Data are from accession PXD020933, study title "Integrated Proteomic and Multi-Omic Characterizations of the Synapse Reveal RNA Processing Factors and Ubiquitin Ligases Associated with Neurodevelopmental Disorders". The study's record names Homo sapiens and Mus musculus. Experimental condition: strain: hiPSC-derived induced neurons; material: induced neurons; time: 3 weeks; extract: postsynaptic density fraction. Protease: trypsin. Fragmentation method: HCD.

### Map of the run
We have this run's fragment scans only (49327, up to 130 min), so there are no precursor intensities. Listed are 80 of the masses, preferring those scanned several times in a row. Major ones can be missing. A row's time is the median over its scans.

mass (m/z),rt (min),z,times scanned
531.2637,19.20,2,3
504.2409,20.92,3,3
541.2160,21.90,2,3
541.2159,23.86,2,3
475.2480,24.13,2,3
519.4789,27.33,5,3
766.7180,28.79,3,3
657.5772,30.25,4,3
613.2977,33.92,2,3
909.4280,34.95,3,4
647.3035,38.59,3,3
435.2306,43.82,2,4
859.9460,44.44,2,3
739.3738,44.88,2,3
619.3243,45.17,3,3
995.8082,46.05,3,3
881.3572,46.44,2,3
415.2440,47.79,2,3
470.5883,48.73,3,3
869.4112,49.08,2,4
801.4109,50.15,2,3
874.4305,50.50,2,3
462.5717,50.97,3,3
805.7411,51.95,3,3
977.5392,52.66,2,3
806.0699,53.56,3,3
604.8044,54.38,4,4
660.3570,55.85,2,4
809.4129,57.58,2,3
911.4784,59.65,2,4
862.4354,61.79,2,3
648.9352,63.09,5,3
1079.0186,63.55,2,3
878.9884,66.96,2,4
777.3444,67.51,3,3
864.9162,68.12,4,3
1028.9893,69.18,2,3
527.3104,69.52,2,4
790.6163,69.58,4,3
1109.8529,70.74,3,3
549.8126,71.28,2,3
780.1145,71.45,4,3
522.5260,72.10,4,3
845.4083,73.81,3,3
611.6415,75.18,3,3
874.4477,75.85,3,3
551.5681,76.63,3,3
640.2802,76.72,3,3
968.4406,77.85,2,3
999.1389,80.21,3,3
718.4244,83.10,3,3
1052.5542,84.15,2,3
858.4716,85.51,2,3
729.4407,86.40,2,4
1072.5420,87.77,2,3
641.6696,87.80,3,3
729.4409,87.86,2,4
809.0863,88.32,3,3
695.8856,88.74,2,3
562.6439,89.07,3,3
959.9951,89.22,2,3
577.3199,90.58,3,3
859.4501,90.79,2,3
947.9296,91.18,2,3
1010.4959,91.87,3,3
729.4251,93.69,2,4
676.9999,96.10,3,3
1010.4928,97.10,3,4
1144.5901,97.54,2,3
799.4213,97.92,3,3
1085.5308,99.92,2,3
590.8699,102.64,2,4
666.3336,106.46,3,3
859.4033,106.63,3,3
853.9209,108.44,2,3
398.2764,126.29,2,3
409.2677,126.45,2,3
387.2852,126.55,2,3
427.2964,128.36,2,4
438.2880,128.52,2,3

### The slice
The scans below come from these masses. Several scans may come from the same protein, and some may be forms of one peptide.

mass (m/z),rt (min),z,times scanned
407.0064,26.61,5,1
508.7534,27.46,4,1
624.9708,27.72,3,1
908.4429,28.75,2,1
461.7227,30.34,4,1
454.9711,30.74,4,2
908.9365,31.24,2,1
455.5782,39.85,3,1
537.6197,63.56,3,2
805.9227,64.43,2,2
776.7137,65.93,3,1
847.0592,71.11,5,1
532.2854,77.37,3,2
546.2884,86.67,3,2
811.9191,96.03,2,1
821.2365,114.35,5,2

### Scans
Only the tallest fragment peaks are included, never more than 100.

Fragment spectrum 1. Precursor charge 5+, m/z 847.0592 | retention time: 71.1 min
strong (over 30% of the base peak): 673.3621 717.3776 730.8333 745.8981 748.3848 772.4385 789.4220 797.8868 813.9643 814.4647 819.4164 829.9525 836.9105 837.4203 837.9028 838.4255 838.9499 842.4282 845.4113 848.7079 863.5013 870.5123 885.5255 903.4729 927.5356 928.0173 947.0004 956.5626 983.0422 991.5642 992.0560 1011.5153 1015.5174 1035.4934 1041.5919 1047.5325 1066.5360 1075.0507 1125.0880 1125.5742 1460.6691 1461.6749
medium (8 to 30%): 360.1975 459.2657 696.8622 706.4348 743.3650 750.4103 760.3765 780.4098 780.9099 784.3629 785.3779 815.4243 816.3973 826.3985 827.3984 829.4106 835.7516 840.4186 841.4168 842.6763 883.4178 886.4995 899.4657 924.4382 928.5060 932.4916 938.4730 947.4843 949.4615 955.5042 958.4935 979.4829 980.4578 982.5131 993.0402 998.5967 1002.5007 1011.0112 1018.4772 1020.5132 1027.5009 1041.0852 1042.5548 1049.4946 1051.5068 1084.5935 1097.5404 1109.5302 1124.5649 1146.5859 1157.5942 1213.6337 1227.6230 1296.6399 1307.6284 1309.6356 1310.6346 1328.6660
Peaks accounted for:
- y8+, 870.51
- y9+, 998.60
- y15++, 813.96
- y16++, 863.50
- y17++, 927.54
- y18++, 991.56
- y19++, 1041.09
- b12++, 745.90
- b13++, 789.42
- b14++, 838.95
- b15++, 903.47
- b16++, 947.00
- b17++, 1011.01
- b18++, 1075.05
- b19++, 1124.56
- y18-NH3++, 983.04
- b13-H2O++, 780.41
- b13-NH3++, 780.91
- b14-H2O++, 829.95
- b16-NH3++, 938.47
- b17-NH3++, 1002.50
- b18-NH3++, 1066.54
- y15++ M+1, 814.46
- b17++ M+1, 1011.52
- y19++ M+1, 1041.59
Leading candidate: KLHEEELRDLQVSVESQQVQQVEVEATVKPELTAALR with an M+2 precursor
Confidence: 0.85
Other possibilities: another sequence or form (0.15)
Protein: Peripherin (PRPH, P41219)

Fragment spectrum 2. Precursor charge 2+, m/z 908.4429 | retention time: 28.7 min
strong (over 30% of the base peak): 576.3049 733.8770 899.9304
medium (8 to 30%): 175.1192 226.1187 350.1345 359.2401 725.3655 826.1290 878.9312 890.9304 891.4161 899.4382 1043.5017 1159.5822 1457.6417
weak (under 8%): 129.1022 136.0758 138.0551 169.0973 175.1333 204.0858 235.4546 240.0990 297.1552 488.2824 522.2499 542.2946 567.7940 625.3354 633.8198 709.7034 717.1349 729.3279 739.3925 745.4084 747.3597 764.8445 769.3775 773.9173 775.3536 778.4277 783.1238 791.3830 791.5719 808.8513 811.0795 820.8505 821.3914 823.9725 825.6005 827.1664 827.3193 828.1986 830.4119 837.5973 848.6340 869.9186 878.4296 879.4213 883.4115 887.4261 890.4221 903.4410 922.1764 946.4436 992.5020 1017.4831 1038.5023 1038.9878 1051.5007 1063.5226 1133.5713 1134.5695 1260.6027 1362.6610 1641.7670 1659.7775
Peaks accounted for:
- y1+, 175.12
- y3+, 359.24
- y4+, 488.28
- y5+, 625.34
- y6+, 739.39
- y10++, 576.30
- y11++, 633.82
- y13++, 733.88
- y14++, 791.38
- b3+, 350.13
- b13+, 1457.64
- b13++, 729.33
- b14++, 764.84
- b15+, 1641.77
- b15++, 821.39
- y8-NH3+, 992.50
- y10-NH3+, 1134.57
- y10-NH3++, 567.79
- y13-NH3++, 725.37
- prec-H2O++, 899.44
- prec-NH3++, 899.93
- internal NRNH, 522.25
- imm(Y), 136.08
Leading candidate: YADLSDAANRNHEALR
Confidence: 0.99
Protein: Peripherin (PRPH, P41219)

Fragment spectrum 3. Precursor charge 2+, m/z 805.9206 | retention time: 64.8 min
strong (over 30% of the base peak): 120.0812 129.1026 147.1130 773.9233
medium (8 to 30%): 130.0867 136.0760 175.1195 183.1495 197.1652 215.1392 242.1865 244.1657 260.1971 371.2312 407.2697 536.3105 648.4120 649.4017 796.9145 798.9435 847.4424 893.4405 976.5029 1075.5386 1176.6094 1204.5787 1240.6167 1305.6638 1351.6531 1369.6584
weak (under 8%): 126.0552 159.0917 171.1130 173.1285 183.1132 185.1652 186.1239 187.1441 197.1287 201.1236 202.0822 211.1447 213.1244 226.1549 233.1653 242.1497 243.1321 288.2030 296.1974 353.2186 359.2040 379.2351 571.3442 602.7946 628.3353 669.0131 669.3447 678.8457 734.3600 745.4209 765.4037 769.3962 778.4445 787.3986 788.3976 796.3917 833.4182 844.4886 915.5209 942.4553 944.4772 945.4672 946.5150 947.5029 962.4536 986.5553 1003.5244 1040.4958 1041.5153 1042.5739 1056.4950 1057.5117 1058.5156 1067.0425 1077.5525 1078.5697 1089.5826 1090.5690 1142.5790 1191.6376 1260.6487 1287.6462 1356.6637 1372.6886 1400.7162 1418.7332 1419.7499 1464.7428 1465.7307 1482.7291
Peaks accounted for:
- y1+, 147.11
- y2+, 260.20
- y3+, 407.27
- y4+, 536.31
- y5+, 649.40
- y6+, 778.44
- y8+, 1040.50
- y10+, 1240.62
- y11+, 1369.66
- y12+, 1482.73
- b2+, 242.19
- b3+, 371.23
- b5+, 571.34
- b7+, 833.42
- b8+, 962.45
- b9+, 1075.54
- b10+, 1204.58
- b10++, 602.79
- b11+, 1351.65
- b12+, 1464.74
- y1-H2O+, 129.10
- y1-NH3+, 130.09
- y8-CH4SO+, 976.50
- y9-CH4SO+, 1089.58
- y11-CH4SO+, 1305.66
- y12-NH3+, 1465.73
- b3-H2O+, 353.22
- b9-H2O+, 1057.51
- b9-NH3+, 1058.52
- b11-CH4SO+, 1287.65
- prec-CH4SO++, 773.92
- prec-H2O++, 796.91
- imm(F), 120.08
Leading candidate: KIESLM[Oxidation]DEIEFLK
Confidence: 0.99
Protein: Peripherin (PRPH, P41219)

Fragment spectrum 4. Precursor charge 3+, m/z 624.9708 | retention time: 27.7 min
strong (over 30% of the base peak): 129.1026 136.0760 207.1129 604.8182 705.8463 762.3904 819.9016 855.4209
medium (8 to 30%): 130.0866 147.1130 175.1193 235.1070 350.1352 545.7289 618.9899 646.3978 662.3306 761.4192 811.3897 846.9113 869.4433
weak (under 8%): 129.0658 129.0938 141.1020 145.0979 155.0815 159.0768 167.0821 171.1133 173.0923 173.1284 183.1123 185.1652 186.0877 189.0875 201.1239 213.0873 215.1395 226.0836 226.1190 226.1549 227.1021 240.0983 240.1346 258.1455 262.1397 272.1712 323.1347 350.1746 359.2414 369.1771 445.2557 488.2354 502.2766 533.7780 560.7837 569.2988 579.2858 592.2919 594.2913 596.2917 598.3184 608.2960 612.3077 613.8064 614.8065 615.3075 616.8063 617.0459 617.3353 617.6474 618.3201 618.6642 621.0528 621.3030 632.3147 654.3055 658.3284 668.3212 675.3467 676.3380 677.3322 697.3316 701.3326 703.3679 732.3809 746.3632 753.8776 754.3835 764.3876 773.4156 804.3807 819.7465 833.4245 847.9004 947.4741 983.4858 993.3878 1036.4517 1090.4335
Compared with scan 2, the neutral mass is about 57.02 Da heavier. The peaks in common include that scan's b3+, y1+ and y3+. Moved by the same mass, divided by the ion's charge: that scan's y10++ to 604.82, y11++ to 662.33, y13++ to 762.39, y14++ to 819.90.
Peaks accounted for:
- y1+, 175.12
- y3+, 359.24
- y8++, 533.78
- y9++, 569.30
- y10++, 604.82
- y11++, 662.33
- y12++, 705.85
- y13++, 762.39
- y14++, 819.90
- y15++, 855.42
- b2+, 235.11
- b3+, 350.14
- y9-NH3++, 560.78
- y12-NH3++, 697.33
- y13-NH3++, 753.88
- y14-NH3++, 811.39
- y15-NH3++, 846.91
- a2+, 207.11
- internal LS-CO, 173.13
- internal LS-H2O, 183.11
- internal AN, 186.09
- internal LS, 201.12
- imm(Y), 136.08
- y13-NH3++ M+1, 754.38
Leading candidate: YADLSDAANRNH[Carbamidomethyl]EALR
Confidence: 0.65
Other possibilities: another sequence or form (0.35)
Protein: Peripherin (PRPH, P41219), if the peptide is right

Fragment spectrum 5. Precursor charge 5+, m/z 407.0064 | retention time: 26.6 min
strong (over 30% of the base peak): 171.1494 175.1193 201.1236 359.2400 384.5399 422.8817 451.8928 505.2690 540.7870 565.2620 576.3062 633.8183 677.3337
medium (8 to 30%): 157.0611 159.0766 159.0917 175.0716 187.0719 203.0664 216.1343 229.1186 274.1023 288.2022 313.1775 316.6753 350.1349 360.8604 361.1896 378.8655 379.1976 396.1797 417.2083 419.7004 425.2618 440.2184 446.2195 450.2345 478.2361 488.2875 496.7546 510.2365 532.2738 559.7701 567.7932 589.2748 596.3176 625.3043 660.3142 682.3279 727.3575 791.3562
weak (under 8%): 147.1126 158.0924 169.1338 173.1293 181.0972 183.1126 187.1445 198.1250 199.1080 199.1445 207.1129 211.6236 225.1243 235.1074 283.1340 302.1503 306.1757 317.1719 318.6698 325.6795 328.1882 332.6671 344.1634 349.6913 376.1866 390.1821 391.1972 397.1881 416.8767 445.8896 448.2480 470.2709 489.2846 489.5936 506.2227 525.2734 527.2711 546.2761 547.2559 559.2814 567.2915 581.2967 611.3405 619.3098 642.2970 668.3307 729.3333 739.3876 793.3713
Compared with scan 2, the neutral mass is about 215.12 Da heavier. Recurring here: scan 2's y1+, y3+, y4+, y6+, y10++ and y11++. Moved by the same mass: that scan's b3+ to 565.26 (b5+ here).
Peaks accounted for:
- y1+, 175.12
- y2+, 288.20
- y3+, 359.24
- y4+, 488.29
- y5++, 313.18
- y6+, 739.39
- y7++, 448.25
- y8++, 505.27
- y9++, 540.79
- y9+++, 360.86
- y10++, 576.31
- y10+++, 384.54
- y11++, 633.82
- y11+++, 422.88
- y12++, 677.33
- y12+++, 451.89
- b2+, 216.13
- b3+, 379.20
- b4+, 450.23
- b5+, 565.26
- b5++, 283.13
- y1-NH3+, 158.09
- y4-H2O+, 470.27
- y8-NH3++, 496.75
- y9-NH3++, 532.27
- y10-NH3++, 567.79
- y11-NH3++, 625.30
- y12-H2O++, 668.33
- b2-H2O+, 198.13
- b2-NH3+, 199.11
- b3-H2O+, 361.19
- b3-H2O++, 181.10
- b5-H2O+, 547.26
- internal AD-CO, 159.08
- internal LS-CO, 173.13
- internal SD-CO, 175.07
- internal LS-H2O, 183.11
- internal AD, 187.07
- internal LS, 201.12
- internal SD, 203.07
- internal YA-CO, 207.11
- internal DL, 229.12
- internal YA, 235.11
- internal SDA, 274.10
- internal YAD, 350.13
Leading candidate: SKYADLSDAANRNHEALR
Confidence: 0.99
Protein: Peripherin (PRPH, P41219)

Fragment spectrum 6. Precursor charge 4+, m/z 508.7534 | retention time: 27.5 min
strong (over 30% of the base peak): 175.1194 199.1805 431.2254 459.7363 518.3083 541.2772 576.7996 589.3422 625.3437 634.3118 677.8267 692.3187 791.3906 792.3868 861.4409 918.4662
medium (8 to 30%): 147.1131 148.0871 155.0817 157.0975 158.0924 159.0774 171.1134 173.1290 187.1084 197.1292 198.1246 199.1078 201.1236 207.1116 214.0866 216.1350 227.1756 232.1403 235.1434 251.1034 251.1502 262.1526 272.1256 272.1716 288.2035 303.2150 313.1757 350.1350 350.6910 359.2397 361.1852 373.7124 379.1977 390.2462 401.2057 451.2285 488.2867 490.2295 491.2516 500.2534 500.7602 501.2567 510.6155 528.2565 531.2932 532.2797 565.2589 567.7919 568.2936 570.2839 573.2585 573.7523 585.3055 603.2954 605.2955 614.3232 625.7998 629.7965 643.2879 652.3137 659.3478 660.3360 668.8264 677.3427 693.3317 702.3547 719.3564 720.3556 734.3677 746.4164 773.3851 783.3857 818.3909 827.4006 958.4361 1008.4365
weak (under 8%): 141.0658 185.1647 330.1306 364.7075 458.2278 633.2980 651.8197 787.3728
Against scan 5, this peptide measures about 0.99 Da heavier. Shared peaks include that scan's b2+, b3+, b5+, y1+, y2+, y3+, y4+ and y5++. Shifted by that mass, divided by the ion's charge: that scan's y9++ to 541.28, y9+++ to 361.19, y10++ to 576.80, y11++ to 634.31, y12++ to 677.83.
Peaks accounted for:
- y1+, 175.12
- y2+, 288.20
- y3+, 359.24
- y4+, 488.29
- y5+, 625.34
- y5++, 313.18
- y9++, 541.28
- y9+++, 361.19
- y10++, 576.80
- y11++, 634.31
- y12++, 677.83
- y13++, 734.37
- y14+++, 528.26
- y15++, 827.40
- b2+, 216.14
- b3+, 379.20
- b5+, 565.26
- y1-NH3+, 158.09
- y9-H2O++, 532.28
- y10-H2O++, 567.79
- y11-NH3++, 625.80
- y12-H2O++, 668.83
- y15-H2O++, 818.39
- b2-H2O+, 198.12
- b2-NH3+, 199.11
- b6-H2O+, 660.34
- internal YAD, 350.14
- internal HEAL, 451.23
- y10-H2O++ M+1, 568.29
Leading candidate: SKYADLSDAANRN[Deamidated]HEALR
Confidence: 0.65
Other possibilities: SKYADLSDAAN[Deamidated]RNHEALR (0.30)
Protein: Peripherin (PRPH, P41219)

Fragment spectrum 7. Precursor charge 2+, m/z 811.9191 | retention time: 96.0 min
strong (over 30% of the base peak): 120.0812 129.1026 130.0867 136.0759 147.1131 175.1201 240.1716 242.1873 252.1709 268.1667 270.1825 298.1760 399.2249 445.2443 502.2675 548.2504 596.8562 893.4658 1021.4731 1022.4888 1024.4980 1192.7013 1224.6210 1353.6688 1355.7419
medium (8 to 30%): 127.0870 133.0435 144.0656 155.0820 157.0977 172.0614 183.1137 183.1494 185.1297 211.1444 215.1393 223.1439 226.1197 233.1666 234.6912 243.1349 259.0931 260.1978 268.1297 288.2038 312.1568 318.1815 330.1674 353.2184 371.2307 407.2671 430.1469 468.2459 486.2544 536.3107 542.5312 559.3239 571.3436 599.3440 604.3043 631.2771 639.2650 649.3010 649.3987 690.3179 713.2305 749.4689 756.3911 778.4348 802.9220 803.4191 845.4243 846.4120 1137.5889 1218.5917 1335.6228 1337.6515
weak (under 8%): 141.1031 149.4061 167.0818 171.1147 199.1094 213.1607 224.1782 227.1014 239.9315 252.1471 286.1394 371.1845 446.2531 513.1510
Relative to scan 3, this peptide measures about 12.00 Da heavier. Shared peaks include scan 3's y1+, y2+, y3+, y4+, y5+ and y6+.
Peaks accounted for:
- y1+, 147.11
- y2+, 260.20
- y3+, 407.27
- y4+, 536.31
- y5+, 649.40
- y6+, 778.43
- y7+, 893.47
- y8+, 1024.50
- y9+, 1137.59
- y10+, 1224.62
- y11+, 1353.67
- b1+, 157.10
- b2+, 270.18
- b3+, 399.22
- b4+, 486.25
- b5+, 599.34
- y1-NH3+, 130.09
- y10-NH3++, 604.30
- b2-H2O+, 252.17
- b4-H2O+, 468.25
- a1+, 129.10
- a2+, 242.19
- a3+, 371.23
- a5+, 571.34
- prec-H2O++, 802.92
- internal IE-CO, 215.14
- internal IE, 243.13
- internal IES-H2O, 312.16
- internal IES, 330.17
- imm(F), 120.08
- prec-H2O++ M+1, 803.42
Leading candidate: [Formyl]-KIESLMDEIEFLK
Confidence: 0.75
Other possibilities: K[Formyl]IESLMDEIEFLK (0.15)
Protein: Peripherin (PRPH, P41219)

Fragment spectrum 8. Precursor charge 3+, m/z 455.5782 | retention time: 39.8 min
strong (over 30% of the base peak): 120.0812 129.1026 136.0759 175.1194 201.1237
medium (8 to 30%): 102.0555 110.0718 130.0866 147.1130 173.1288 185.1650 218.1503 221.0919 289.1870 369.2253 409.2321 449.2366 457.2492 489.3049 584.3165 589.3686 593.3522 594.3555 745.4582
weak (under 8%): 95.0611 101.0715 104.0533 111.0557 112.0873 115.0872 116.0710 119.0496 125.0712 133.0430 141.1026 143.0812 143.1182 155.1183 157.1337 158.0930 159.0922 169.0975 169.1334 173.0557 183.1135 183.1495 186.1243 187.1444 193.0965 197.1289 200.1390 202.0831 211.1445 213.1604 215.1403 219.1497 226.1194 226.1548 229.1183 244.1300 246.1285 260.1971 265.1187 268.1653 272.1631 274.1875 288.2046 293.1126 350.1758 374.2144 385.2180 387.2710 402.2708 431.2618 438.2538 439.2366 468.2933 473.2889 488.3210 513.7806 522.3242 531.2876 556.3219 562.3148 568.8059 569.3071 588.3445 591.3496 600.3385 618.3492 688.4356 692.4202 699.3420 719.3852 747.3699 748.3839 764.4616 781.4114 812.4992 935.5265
Peaks accounted for:
- y1+, 147.11
- y2+, 218.15
- y3+, 289.19
- y4+, 402.27
- y5+, 489.30
- y6+, 618.35
- y7+, 781.41
- y10++, 568.81
- b2+, 229.12
- b3+, 385.22
- b5+, 584.32
- b6+, 747.37
- y1-H2O+, 129.10
- y1-NH3+, 130.09
- y2-H2O+, 200.14
- y3-NH3+, 272.16
- y6-H2O+, 600.34
- a2+, 201.12
- a5+, 556.32
- a6+, 719.39
- imm(Q), 101.07
- imm(E), 102.06
- imm(R-NH3), 112.09
- imm(Y), 136.08
- y10++ M+1, 569.31
Leading candidate: DIRAQYESIAAK
Confidence: 0.99
Protein: Peripherin (PRPH, P41219)

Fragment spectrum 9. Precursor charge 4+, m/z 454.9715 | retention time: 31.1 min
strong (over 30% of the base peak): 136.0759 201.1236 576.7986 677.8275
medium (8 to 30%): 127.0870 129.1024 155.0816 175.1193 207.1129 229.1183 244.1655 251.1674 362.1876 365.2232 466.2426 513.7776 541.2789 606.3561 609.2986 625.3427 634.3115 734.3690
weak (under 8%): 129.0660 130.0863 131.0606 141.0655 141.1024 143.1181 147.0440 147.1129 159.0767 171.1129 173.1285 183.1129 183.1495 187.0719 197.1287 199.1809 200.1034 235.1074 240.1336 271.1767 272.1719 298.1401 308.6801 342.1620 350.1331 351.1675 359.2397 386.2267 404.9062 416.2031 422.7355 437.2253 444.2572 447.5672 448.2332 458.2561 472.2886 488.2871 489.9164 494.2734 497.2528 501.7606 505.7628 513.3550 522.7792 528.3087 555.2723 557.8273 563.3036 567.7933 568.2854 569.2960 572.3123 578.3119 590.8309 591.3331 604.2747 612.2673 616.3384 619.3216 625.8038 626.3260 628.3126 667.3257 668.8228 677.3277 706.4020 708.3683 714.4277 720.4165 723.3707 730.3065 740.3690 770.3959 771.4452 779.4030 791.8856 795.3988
Compared with scan 2, the neutral mass is about 0.99 Da heavier. The peaks in common include scan 2's b3+, y1+, y3+, y4+ and y5+. Moved by the same mass, divided by the ion's charge: that scan's y6+ to 740.37, y10++ to 576.80, y11++ to 634.31, y13++ to 734.37, y14++ to 791.89.
Peaks accounted for:
- y1+, 175.12
- y3+, 359.24
- y4+, 488.29
- y5+, 625.34
- y6+, 740.37
- y8++, 505.76
- y9++, 541.28
- y10++, 576.80
- y11++, 634.31
- y12++, 677.83
- y13++, 734.37
- y13+++, 489.92
- y14++, 791.89
- b2+, 235.11
- b3+, 350.13
- y2-NH3+, 271.18
- y8-NH3++, 497.25
- y10-H2O++, 567.79
- y10-NH3++, 568.29
- y11-NH3++, 625.80
- y12-H2O++, 668.82
- a2+, 207.11
- internal AD-CO, 159.08
- internal LS-CO, 173.13
- internal LS-H2O, 183.11
- internal AD, 187.07
- internal LS, 201.12
- internal DL, 229.12
- imm(Y), 136.08
Leading candidate: YADLSDAANRN[Deamidated]HEALR
Confidence: 0.85
Other possibilities: YADLSDAAN[Deamidated]RNHEALR (0.10)
Protein: Peripherin (PRPH, P41219)

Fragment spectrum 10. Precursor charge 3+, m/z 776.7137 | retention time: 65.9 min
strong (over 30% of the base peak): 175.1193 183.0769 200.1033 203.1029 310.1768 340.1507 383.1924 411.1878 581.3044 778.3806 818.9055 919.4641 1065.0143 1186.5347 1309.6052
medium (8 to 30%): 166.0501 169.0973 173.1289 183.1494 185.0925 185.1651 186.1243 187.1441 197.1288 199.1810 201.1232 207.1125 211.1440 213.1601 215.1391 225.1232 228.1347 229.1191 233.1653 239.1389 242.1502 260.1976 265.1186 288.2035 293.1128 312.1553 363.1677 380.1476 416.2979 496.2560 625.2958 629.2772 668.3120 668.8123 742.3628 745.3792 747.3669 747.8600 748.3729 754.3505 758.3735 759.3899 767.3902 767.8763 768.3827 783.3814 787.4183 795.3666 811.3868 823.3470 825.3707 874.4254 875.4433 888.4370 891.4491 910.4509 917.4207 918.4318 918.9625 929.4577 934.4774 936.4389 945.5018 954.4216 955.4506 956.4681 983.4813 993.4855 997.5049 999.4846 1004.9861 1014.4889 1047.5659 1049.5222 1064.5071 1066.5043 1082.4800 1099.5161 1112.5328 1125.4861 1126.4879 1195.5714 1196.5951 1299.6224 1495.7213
Peaks accounted for:
- y2+, 310.18
- y3+, 496.26
- y4+, 625.30
- y5+, 754.35
- y6+, 825.37
- y7+, 954.42
- y8+, 1082.48
- y9+, 1195.57
- y10+, 1309.61
- y11++, 747.86
- y12++, 783.38
- y13++, 818.91
- y14++, 875.44
- y15++, 918.96
- y16++, 983.48
- y17++, 1065.01
- b2+, 200.10
- b3+, 363.17
- y15-NH3++, 910.45
- b2-NH3+, 183.08
- internal YES, 380.15
- y15++ M+1, 919.46
Leading candidate: AQYESIAAK[Carbamidomethyl]NLQEAEEWYK
Confidence: 0.90
Protein: Peripherin (PRPH, P41219)

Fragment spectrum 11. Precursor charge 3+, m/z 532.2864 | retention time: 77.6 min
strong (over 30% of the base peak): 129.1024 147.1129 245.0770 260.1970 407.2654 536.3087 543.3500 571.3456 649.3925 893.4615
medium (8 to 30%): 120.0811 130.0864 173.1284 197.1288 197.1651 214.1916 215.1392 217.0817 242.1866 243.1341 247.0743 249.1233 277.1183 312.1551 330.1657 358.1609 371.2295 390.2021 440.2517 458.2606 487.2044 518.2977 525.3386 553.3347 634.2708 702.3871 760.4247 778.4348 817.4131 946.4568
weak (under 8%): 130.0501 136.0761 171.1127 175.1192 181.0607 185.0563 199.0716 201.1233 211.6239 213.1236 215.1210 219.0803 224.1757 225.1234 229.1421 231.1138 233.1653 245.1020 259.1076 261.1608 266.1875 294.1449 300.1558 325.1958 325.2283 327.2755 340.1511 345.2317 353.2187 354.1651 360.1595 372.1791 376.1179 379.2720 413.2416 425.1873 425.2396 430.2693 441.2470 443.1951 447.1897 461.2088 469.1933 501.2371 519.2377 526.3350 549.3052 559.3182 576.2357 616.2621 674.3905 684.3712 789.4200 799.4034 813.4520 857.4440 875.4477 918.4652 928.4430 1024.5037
Against scan 3, this peptide measures about 15.99 Da lighter. Shared peaks include scan 3's b3+, b5+, y1+, y2+, y3+, y4+, y5+ and y6+. Shifted by that mass: that scan's b7+ to 817.41, b8+ to 946.46, y8+ to 1024.50.
Peaks accounted for:
- y1+, 147.11
- y2+, 260.20
- y3+, 407.27
- y4+, 536.31
- y5+, 649.39
- y5++, 325.20
- y6+, 778.43
- y7+, 893.46
- y8+, 1024.50
- b2+, 242.19
- b3+, 371.23
- b4+, 458.26
- b5+, 571.35
- b6+, 702.39
- b7+, 817.41
- b8+, 946.46
- y1-H2O+, 129.10
- y1-NH3+, 130.09
- y4-H2O+, 518.30
- y6-H2O+, 760.42
- y7-H2O+, 875.45
- b2-H2O+, 224.18
- b3-H2O+, 353.22
- b4-H2O+, 440.25
- b5-H2O+, 553.33
- b6-H2O+, 684.37
- b7-H2O+, 799.40
- b8-H2O+, 928.44
- a2+, 214.19
- a4+, 430.27
- a5+, 543.35
- a6+, 674.39
- a7+, 789.42
- a8+, 918.47
- internal SL-CO, 173.13
- internal ES-H2O, 199.07
- internal SL, 201.12
- internal IE-CO, 215.14
- internal ES, 217.08
- internal MD-CO, 219.08
- internal IE-H2O, 225.12
- internal FL-CO, 233.17
- internal IE, 243.13
- internal DE, 245.08
- internal MD, 247.07
- internal EF-CO, 249.12
- internal EF-H2O, 259.11
- internal FL, 261.16
- internal EF, 277.12
- internal IES-H2O, 312.16
- internal IES, 330.17
- internal DEI-H2O, 340.15
- internal EIE-H2O, 354.17
- internal DEI, 358.16
- internal LMD, 360.16
- internal EIE, 372.18
- internal MDE, 376.12
- internal IEF, 390.20
- internal SLMD, 447.19
- internal ESLM, 461.21
- internal DEIE, 487.20
- imm(F), 120.08
Leading candidate: KIESLMDEIEFLK
Confidence: 0.99
Protein: Peripherin (PRPH, P41219)

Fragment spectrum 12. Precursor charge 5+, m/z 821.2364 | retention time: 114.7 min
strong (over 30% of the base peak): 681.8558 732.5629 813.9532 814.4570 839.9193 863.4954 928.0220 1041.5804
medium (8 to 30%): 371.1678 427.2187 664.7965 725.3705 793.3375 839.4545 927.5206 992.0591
Peaks accounted for:
- y15++, 813.95
- y16++, 863.50
- y17++, 927.52
- b11++, 681.86
- b12++, 725.37
- y15++ M+1, 814.46
- y17++ M+1, 928.02
Leading candidate: LHEEELRDLQVSVESQQVQQVEVEATVKPELTAALR with an M+1 precursor
Confidence: 0.20
Other possibilities: LHEEELRDLQVSVESQQVQ[Deamidated]QVEVEATVKPELTAALR (0.20); LHEEELRDLQVSVESQQVQQ[Deamidated]VEVEATVKPELTAALR (0.15); another sequence or form (0.45)
Protein: Peripherin (PRPH, P41219), if the peptide is right

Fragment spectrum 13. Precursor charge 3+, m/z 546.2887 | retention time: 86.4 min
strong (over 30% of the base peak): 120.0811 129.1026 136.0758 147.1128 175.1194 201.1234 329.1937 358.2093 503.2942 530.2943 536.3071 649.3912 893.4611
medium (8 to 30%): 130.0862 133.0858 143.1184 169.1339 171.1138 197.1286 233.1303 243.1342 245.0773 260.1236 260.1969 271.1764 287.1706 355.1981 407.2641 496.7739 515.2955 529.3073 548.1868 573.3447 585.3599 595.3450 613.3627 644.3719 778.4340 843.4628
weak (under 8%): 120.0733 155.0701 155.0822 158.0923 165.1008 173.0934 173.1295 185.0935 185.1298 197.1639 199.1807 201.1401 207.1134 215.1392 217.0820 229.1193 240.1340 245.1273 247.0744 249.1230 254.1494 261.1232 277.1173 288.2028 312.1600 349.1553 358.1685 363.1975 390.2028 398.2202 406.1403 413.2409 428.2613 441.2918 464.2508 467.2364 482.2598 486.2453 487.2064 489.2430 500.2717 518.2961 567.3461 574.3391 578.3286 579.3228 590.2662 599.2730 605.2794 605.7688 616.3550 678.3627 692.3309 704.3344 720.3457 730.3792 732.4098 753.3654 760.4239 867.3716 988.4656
Compared with scan 11, the neutral mass is about 42.01 Da heavier. Shared peaks include scan 11's y1+, y2+, y3+, y4+, y5+, y6+ and y7+. Shifted by that mass: that scan's b3+ to 413.24, b4+ to 500.27, b8+ to 988.47.
Peaks accounted for:
- y1+, 147.11
- y2+, 260.20
- y3+, 407.26
- y4+, 536.31
- y5+, 649.39
- y6+, 778.43
- y7+, 893.46
- b1+, 171.11
- b3+, 413.24
- b4+, 500.27
- b8+, 988.47
- y1-H2O+, 129.10
- y1-NH3+, 130.09
- y4-H2O+, 518.30
- y6-H2O+, 760.42
- b4-H2O+, 482.26
- b5-H2O+, 595.35
- a1+, 143.12
- internal IEF, 390.20
- internal DEIE, 487.21
- imm(F), 120.08
Leading candidate: [Acetyl]-KIESLMDEIEFLK
Confidence: 0.90
Protein: Peripherin (PRPH, P41219)

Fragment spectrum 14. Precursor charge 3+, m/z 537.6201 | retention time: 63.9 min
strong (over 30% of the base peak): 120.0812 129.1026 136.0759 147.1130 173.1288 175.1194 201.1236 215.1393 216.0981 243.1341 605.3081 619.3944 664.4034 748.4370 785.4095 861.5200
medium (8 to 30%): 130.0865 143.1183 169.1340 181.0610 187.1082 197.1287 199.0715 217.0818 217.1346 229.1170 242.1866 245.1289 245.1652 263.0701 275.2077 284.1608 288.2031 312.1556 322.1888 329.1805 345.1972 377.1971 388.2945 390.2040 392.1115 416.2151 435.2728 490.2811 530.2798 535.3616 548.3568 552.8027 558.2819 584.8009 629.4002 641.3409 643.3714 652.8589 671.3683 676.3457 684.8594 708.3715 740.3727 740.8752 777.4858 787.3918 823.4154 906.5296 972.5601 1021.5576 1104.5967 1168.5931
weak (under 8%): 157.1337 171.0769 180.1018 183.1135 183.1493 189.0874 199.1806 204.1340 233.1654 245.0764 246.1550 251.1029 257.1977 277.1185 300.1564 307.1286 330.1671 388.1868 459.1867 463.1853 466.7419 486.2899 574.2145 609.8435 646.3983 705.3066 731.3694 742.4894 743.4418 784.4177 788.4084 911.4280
Peaks accounted for:
- y1+, 147.11
- y2+, 275.21
- y3+, 388.29
- y4+, 535.36
- y5+, 664.40
- y6+, 777.49
- y7+, 906.53
- y8+, 1021.56
- y9+, 1168.59
- y9++, 584.80
- y10++, 641.34
- y11++, 684.86
- b2+, 243.13
- b3+, 330.17
- b6+, 705.31
- y1-H2O+, 129.10
- y1-NH3+, 130.09
- y2-H2O+, 257.20
- y5-H2O+, 646.40
- y9-CH4SO+, 1104.60
- y9-CH4SO++, 552.80
- y11-CH4SO++, 652.86
- y11-NH3++, 676.35
- y12-H2O++, 740.37
- b3-H2O+, 312.16
- a2+, 215.14
- internal IEF, 390.20
- internal M[Oxidation]DE, 392.11
- internal SLM[Oxidation]D, 463.19
- imm(F), 120.08
- y12-H2O++ M+1, 740.88
Leading candidate: IESLM[Oxidation]DEIEFLKK
Confidence: 0.99
Protein: Peripherin (PRPH, P41219)

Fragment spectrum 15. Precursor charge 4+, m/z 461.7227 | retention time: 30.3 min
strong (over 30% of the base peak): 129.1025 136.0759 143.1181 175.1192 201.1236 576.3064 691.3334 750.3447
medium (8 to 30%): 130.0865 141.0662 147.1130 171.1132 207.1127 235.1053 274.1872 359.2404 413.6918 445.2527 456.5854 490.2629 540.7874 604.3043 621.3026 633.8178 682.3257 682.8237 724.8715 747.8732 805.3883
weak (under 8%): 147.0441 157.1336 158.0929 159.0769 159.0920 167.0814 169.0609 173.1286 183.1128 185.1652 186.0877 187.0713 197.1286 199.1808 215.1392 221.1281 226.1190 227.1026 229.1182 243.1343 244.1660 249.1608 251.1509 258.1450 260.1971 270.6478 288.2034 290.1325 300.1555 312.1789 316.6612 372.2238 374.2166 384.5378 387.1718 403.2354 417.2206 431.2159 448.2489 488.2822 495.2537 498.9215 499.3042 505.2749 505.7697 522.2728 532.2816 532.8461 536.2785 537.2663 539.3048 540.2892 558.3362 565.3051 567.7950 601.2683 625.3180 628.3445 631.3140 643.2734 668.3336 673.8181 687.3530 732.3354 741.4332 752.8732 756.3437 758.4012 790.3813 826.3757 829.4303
Compared with scan 2, the neutral mass is about 27.99 Da heavier. Recurring here: that scan's y1+, y3+, y4+, y10++ and y11++. Moved by the same mass, divided by the ion's charge: scan 2's y13++ to 747.87, y14++ to 805.39.
Peaks accounted for:
- y1+, 175.12
- y2+, 288.20
- y3+, 359.24
- y4+, 488.28
- y7++, 448.25
- y8++, 505.27
- y9++, 540.79
- y10++, 576.31
- y10+++, 384.54
- y11++, 633.82
- y12++, 691.33
- y13++, 747.87
- y13+++, 498.92
- y14++, 805.39
- y14+++, 537.27
- b2+, 235.11
- y1-NH3+, 158.09
- y9-NH3++, 532.28
- y10-NH3++, 567.80
- y12-H2O++, 682.33
- y12-NH3++, 682.82
- b11-H2O++, 601.27
- b15-H2O++, 826.38
- a2+, 207.11
- internal AD-CO, 159.08
- internal AN, 186.09
- internal AD, 187.07
- internal DL-CO, 201.12
- internal DL, 229.12
- internal ADL, 300.16
- imm(Y), 136.08
Leading candidate: YADLS[Formyl]DAANRNHEALR
Confidence: 0.90
Protein: Peripherin (PRPH, P41219)

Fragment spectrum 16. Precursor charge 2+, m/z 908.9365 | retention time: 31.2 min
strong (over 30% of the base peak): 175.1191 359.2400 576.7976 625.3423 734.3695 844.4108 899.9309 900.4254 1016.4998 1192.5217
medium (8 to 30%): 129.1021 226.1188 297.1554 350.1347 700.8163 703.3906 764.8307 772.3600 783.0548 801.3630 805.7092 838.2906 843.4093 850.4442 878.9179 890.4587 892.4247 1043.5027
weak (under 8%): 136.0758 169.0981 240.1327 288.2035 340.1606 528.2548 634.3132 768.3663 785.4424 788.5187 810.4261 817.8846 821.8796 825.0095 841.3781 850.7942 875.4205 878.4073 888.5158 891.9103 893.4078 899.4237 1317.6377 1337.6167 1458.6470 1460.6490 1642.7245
Same neutral mass as scan 9, at another charge and at about the same time. Recurring here: that scan's b3+, y1+, y3+, y5+, y10++, y11++ and y13++.
Peaks accounted for:
- y1+, 175.12
- y2+, 288.20
- y3+, 359.24
- y5+, 625.34
- y10++, 576.80
- y11++, 634.31
- y13++, 734.37
- b3+, 350.13
- b11+, 1192.52
- b15++, 821.88
- y12-NH3+, 1337.62
- prec-H2O++, 899.93
- prec-NH3++, 900.43
- imm(Y), 136.08
Leading candidate: YADLSDAANRN[Deamidated]HEALR
Confidence: 0.90
Protein: Peripherin (PRPH, P41219)

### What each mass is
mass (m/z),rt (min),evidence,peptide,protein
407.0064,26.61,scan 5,SKYADLSDAANRNHEALR,PRPH
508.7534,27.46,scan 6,SKYADLSDAANRN[Deamidated]HEALR (site uncertain),PRPH
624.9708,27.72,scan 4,YADLSDAANRNH[Carbamidomethyl]EALR (uncertain),"PRPH, if the peptide is right"
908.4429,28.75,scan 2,YADLSDAANRNHEALR,PRPH
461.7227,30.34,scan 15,YADLS[Formyl]DAANRNHEALR,PRPH
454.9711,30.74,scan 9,YADLSDAANRN[Deamidated]HEALR (site uncertain),PRPH
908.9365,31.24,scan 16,YADLSDAANRN[Deamidated]HEALR,PRPH
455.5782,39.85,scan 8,DIRAQYESIAAK,PRPH
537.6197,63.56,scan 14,IESLM[Oxidation]DEIEFLKK,PRPH
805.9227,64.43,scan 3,KIESLM[Oxidation]DEIEFLK,PRPH
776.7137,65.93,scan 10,AQYESIAAK[Carbamidomethyl]NLQEAEEWYK,PRPH
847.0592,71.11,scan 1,KLHEEELRDLQVSVESQQVQQVEVEATVKPELTAALR with an M+2 precursor,PRPH
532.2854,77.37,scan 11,KIESLMDEIEFLK,PRPH
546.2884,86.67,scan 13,[Acetyl]-KIESLMDEIEFLK,PRPH
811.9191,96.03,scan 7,[Formyl]-KIESLMDEIEFLK (site uncertain),PRPH
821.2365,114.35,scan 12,LHEEELRDLQVSVESQQVQQVEVEATVKPELTAALR with an M+1 precursor (only a guess),"PRPH, if the peptide is right"

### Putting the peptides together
- Scans 1, 2, 3, 5, 6, 7, 8, 9, 10, 11, 13, 14, 15 and 16: 7 peptides of Peripherin (PRPH, P41219). These scans cover residues 217-306 of its 470 residues. Scans 4 and 12 may belong here too.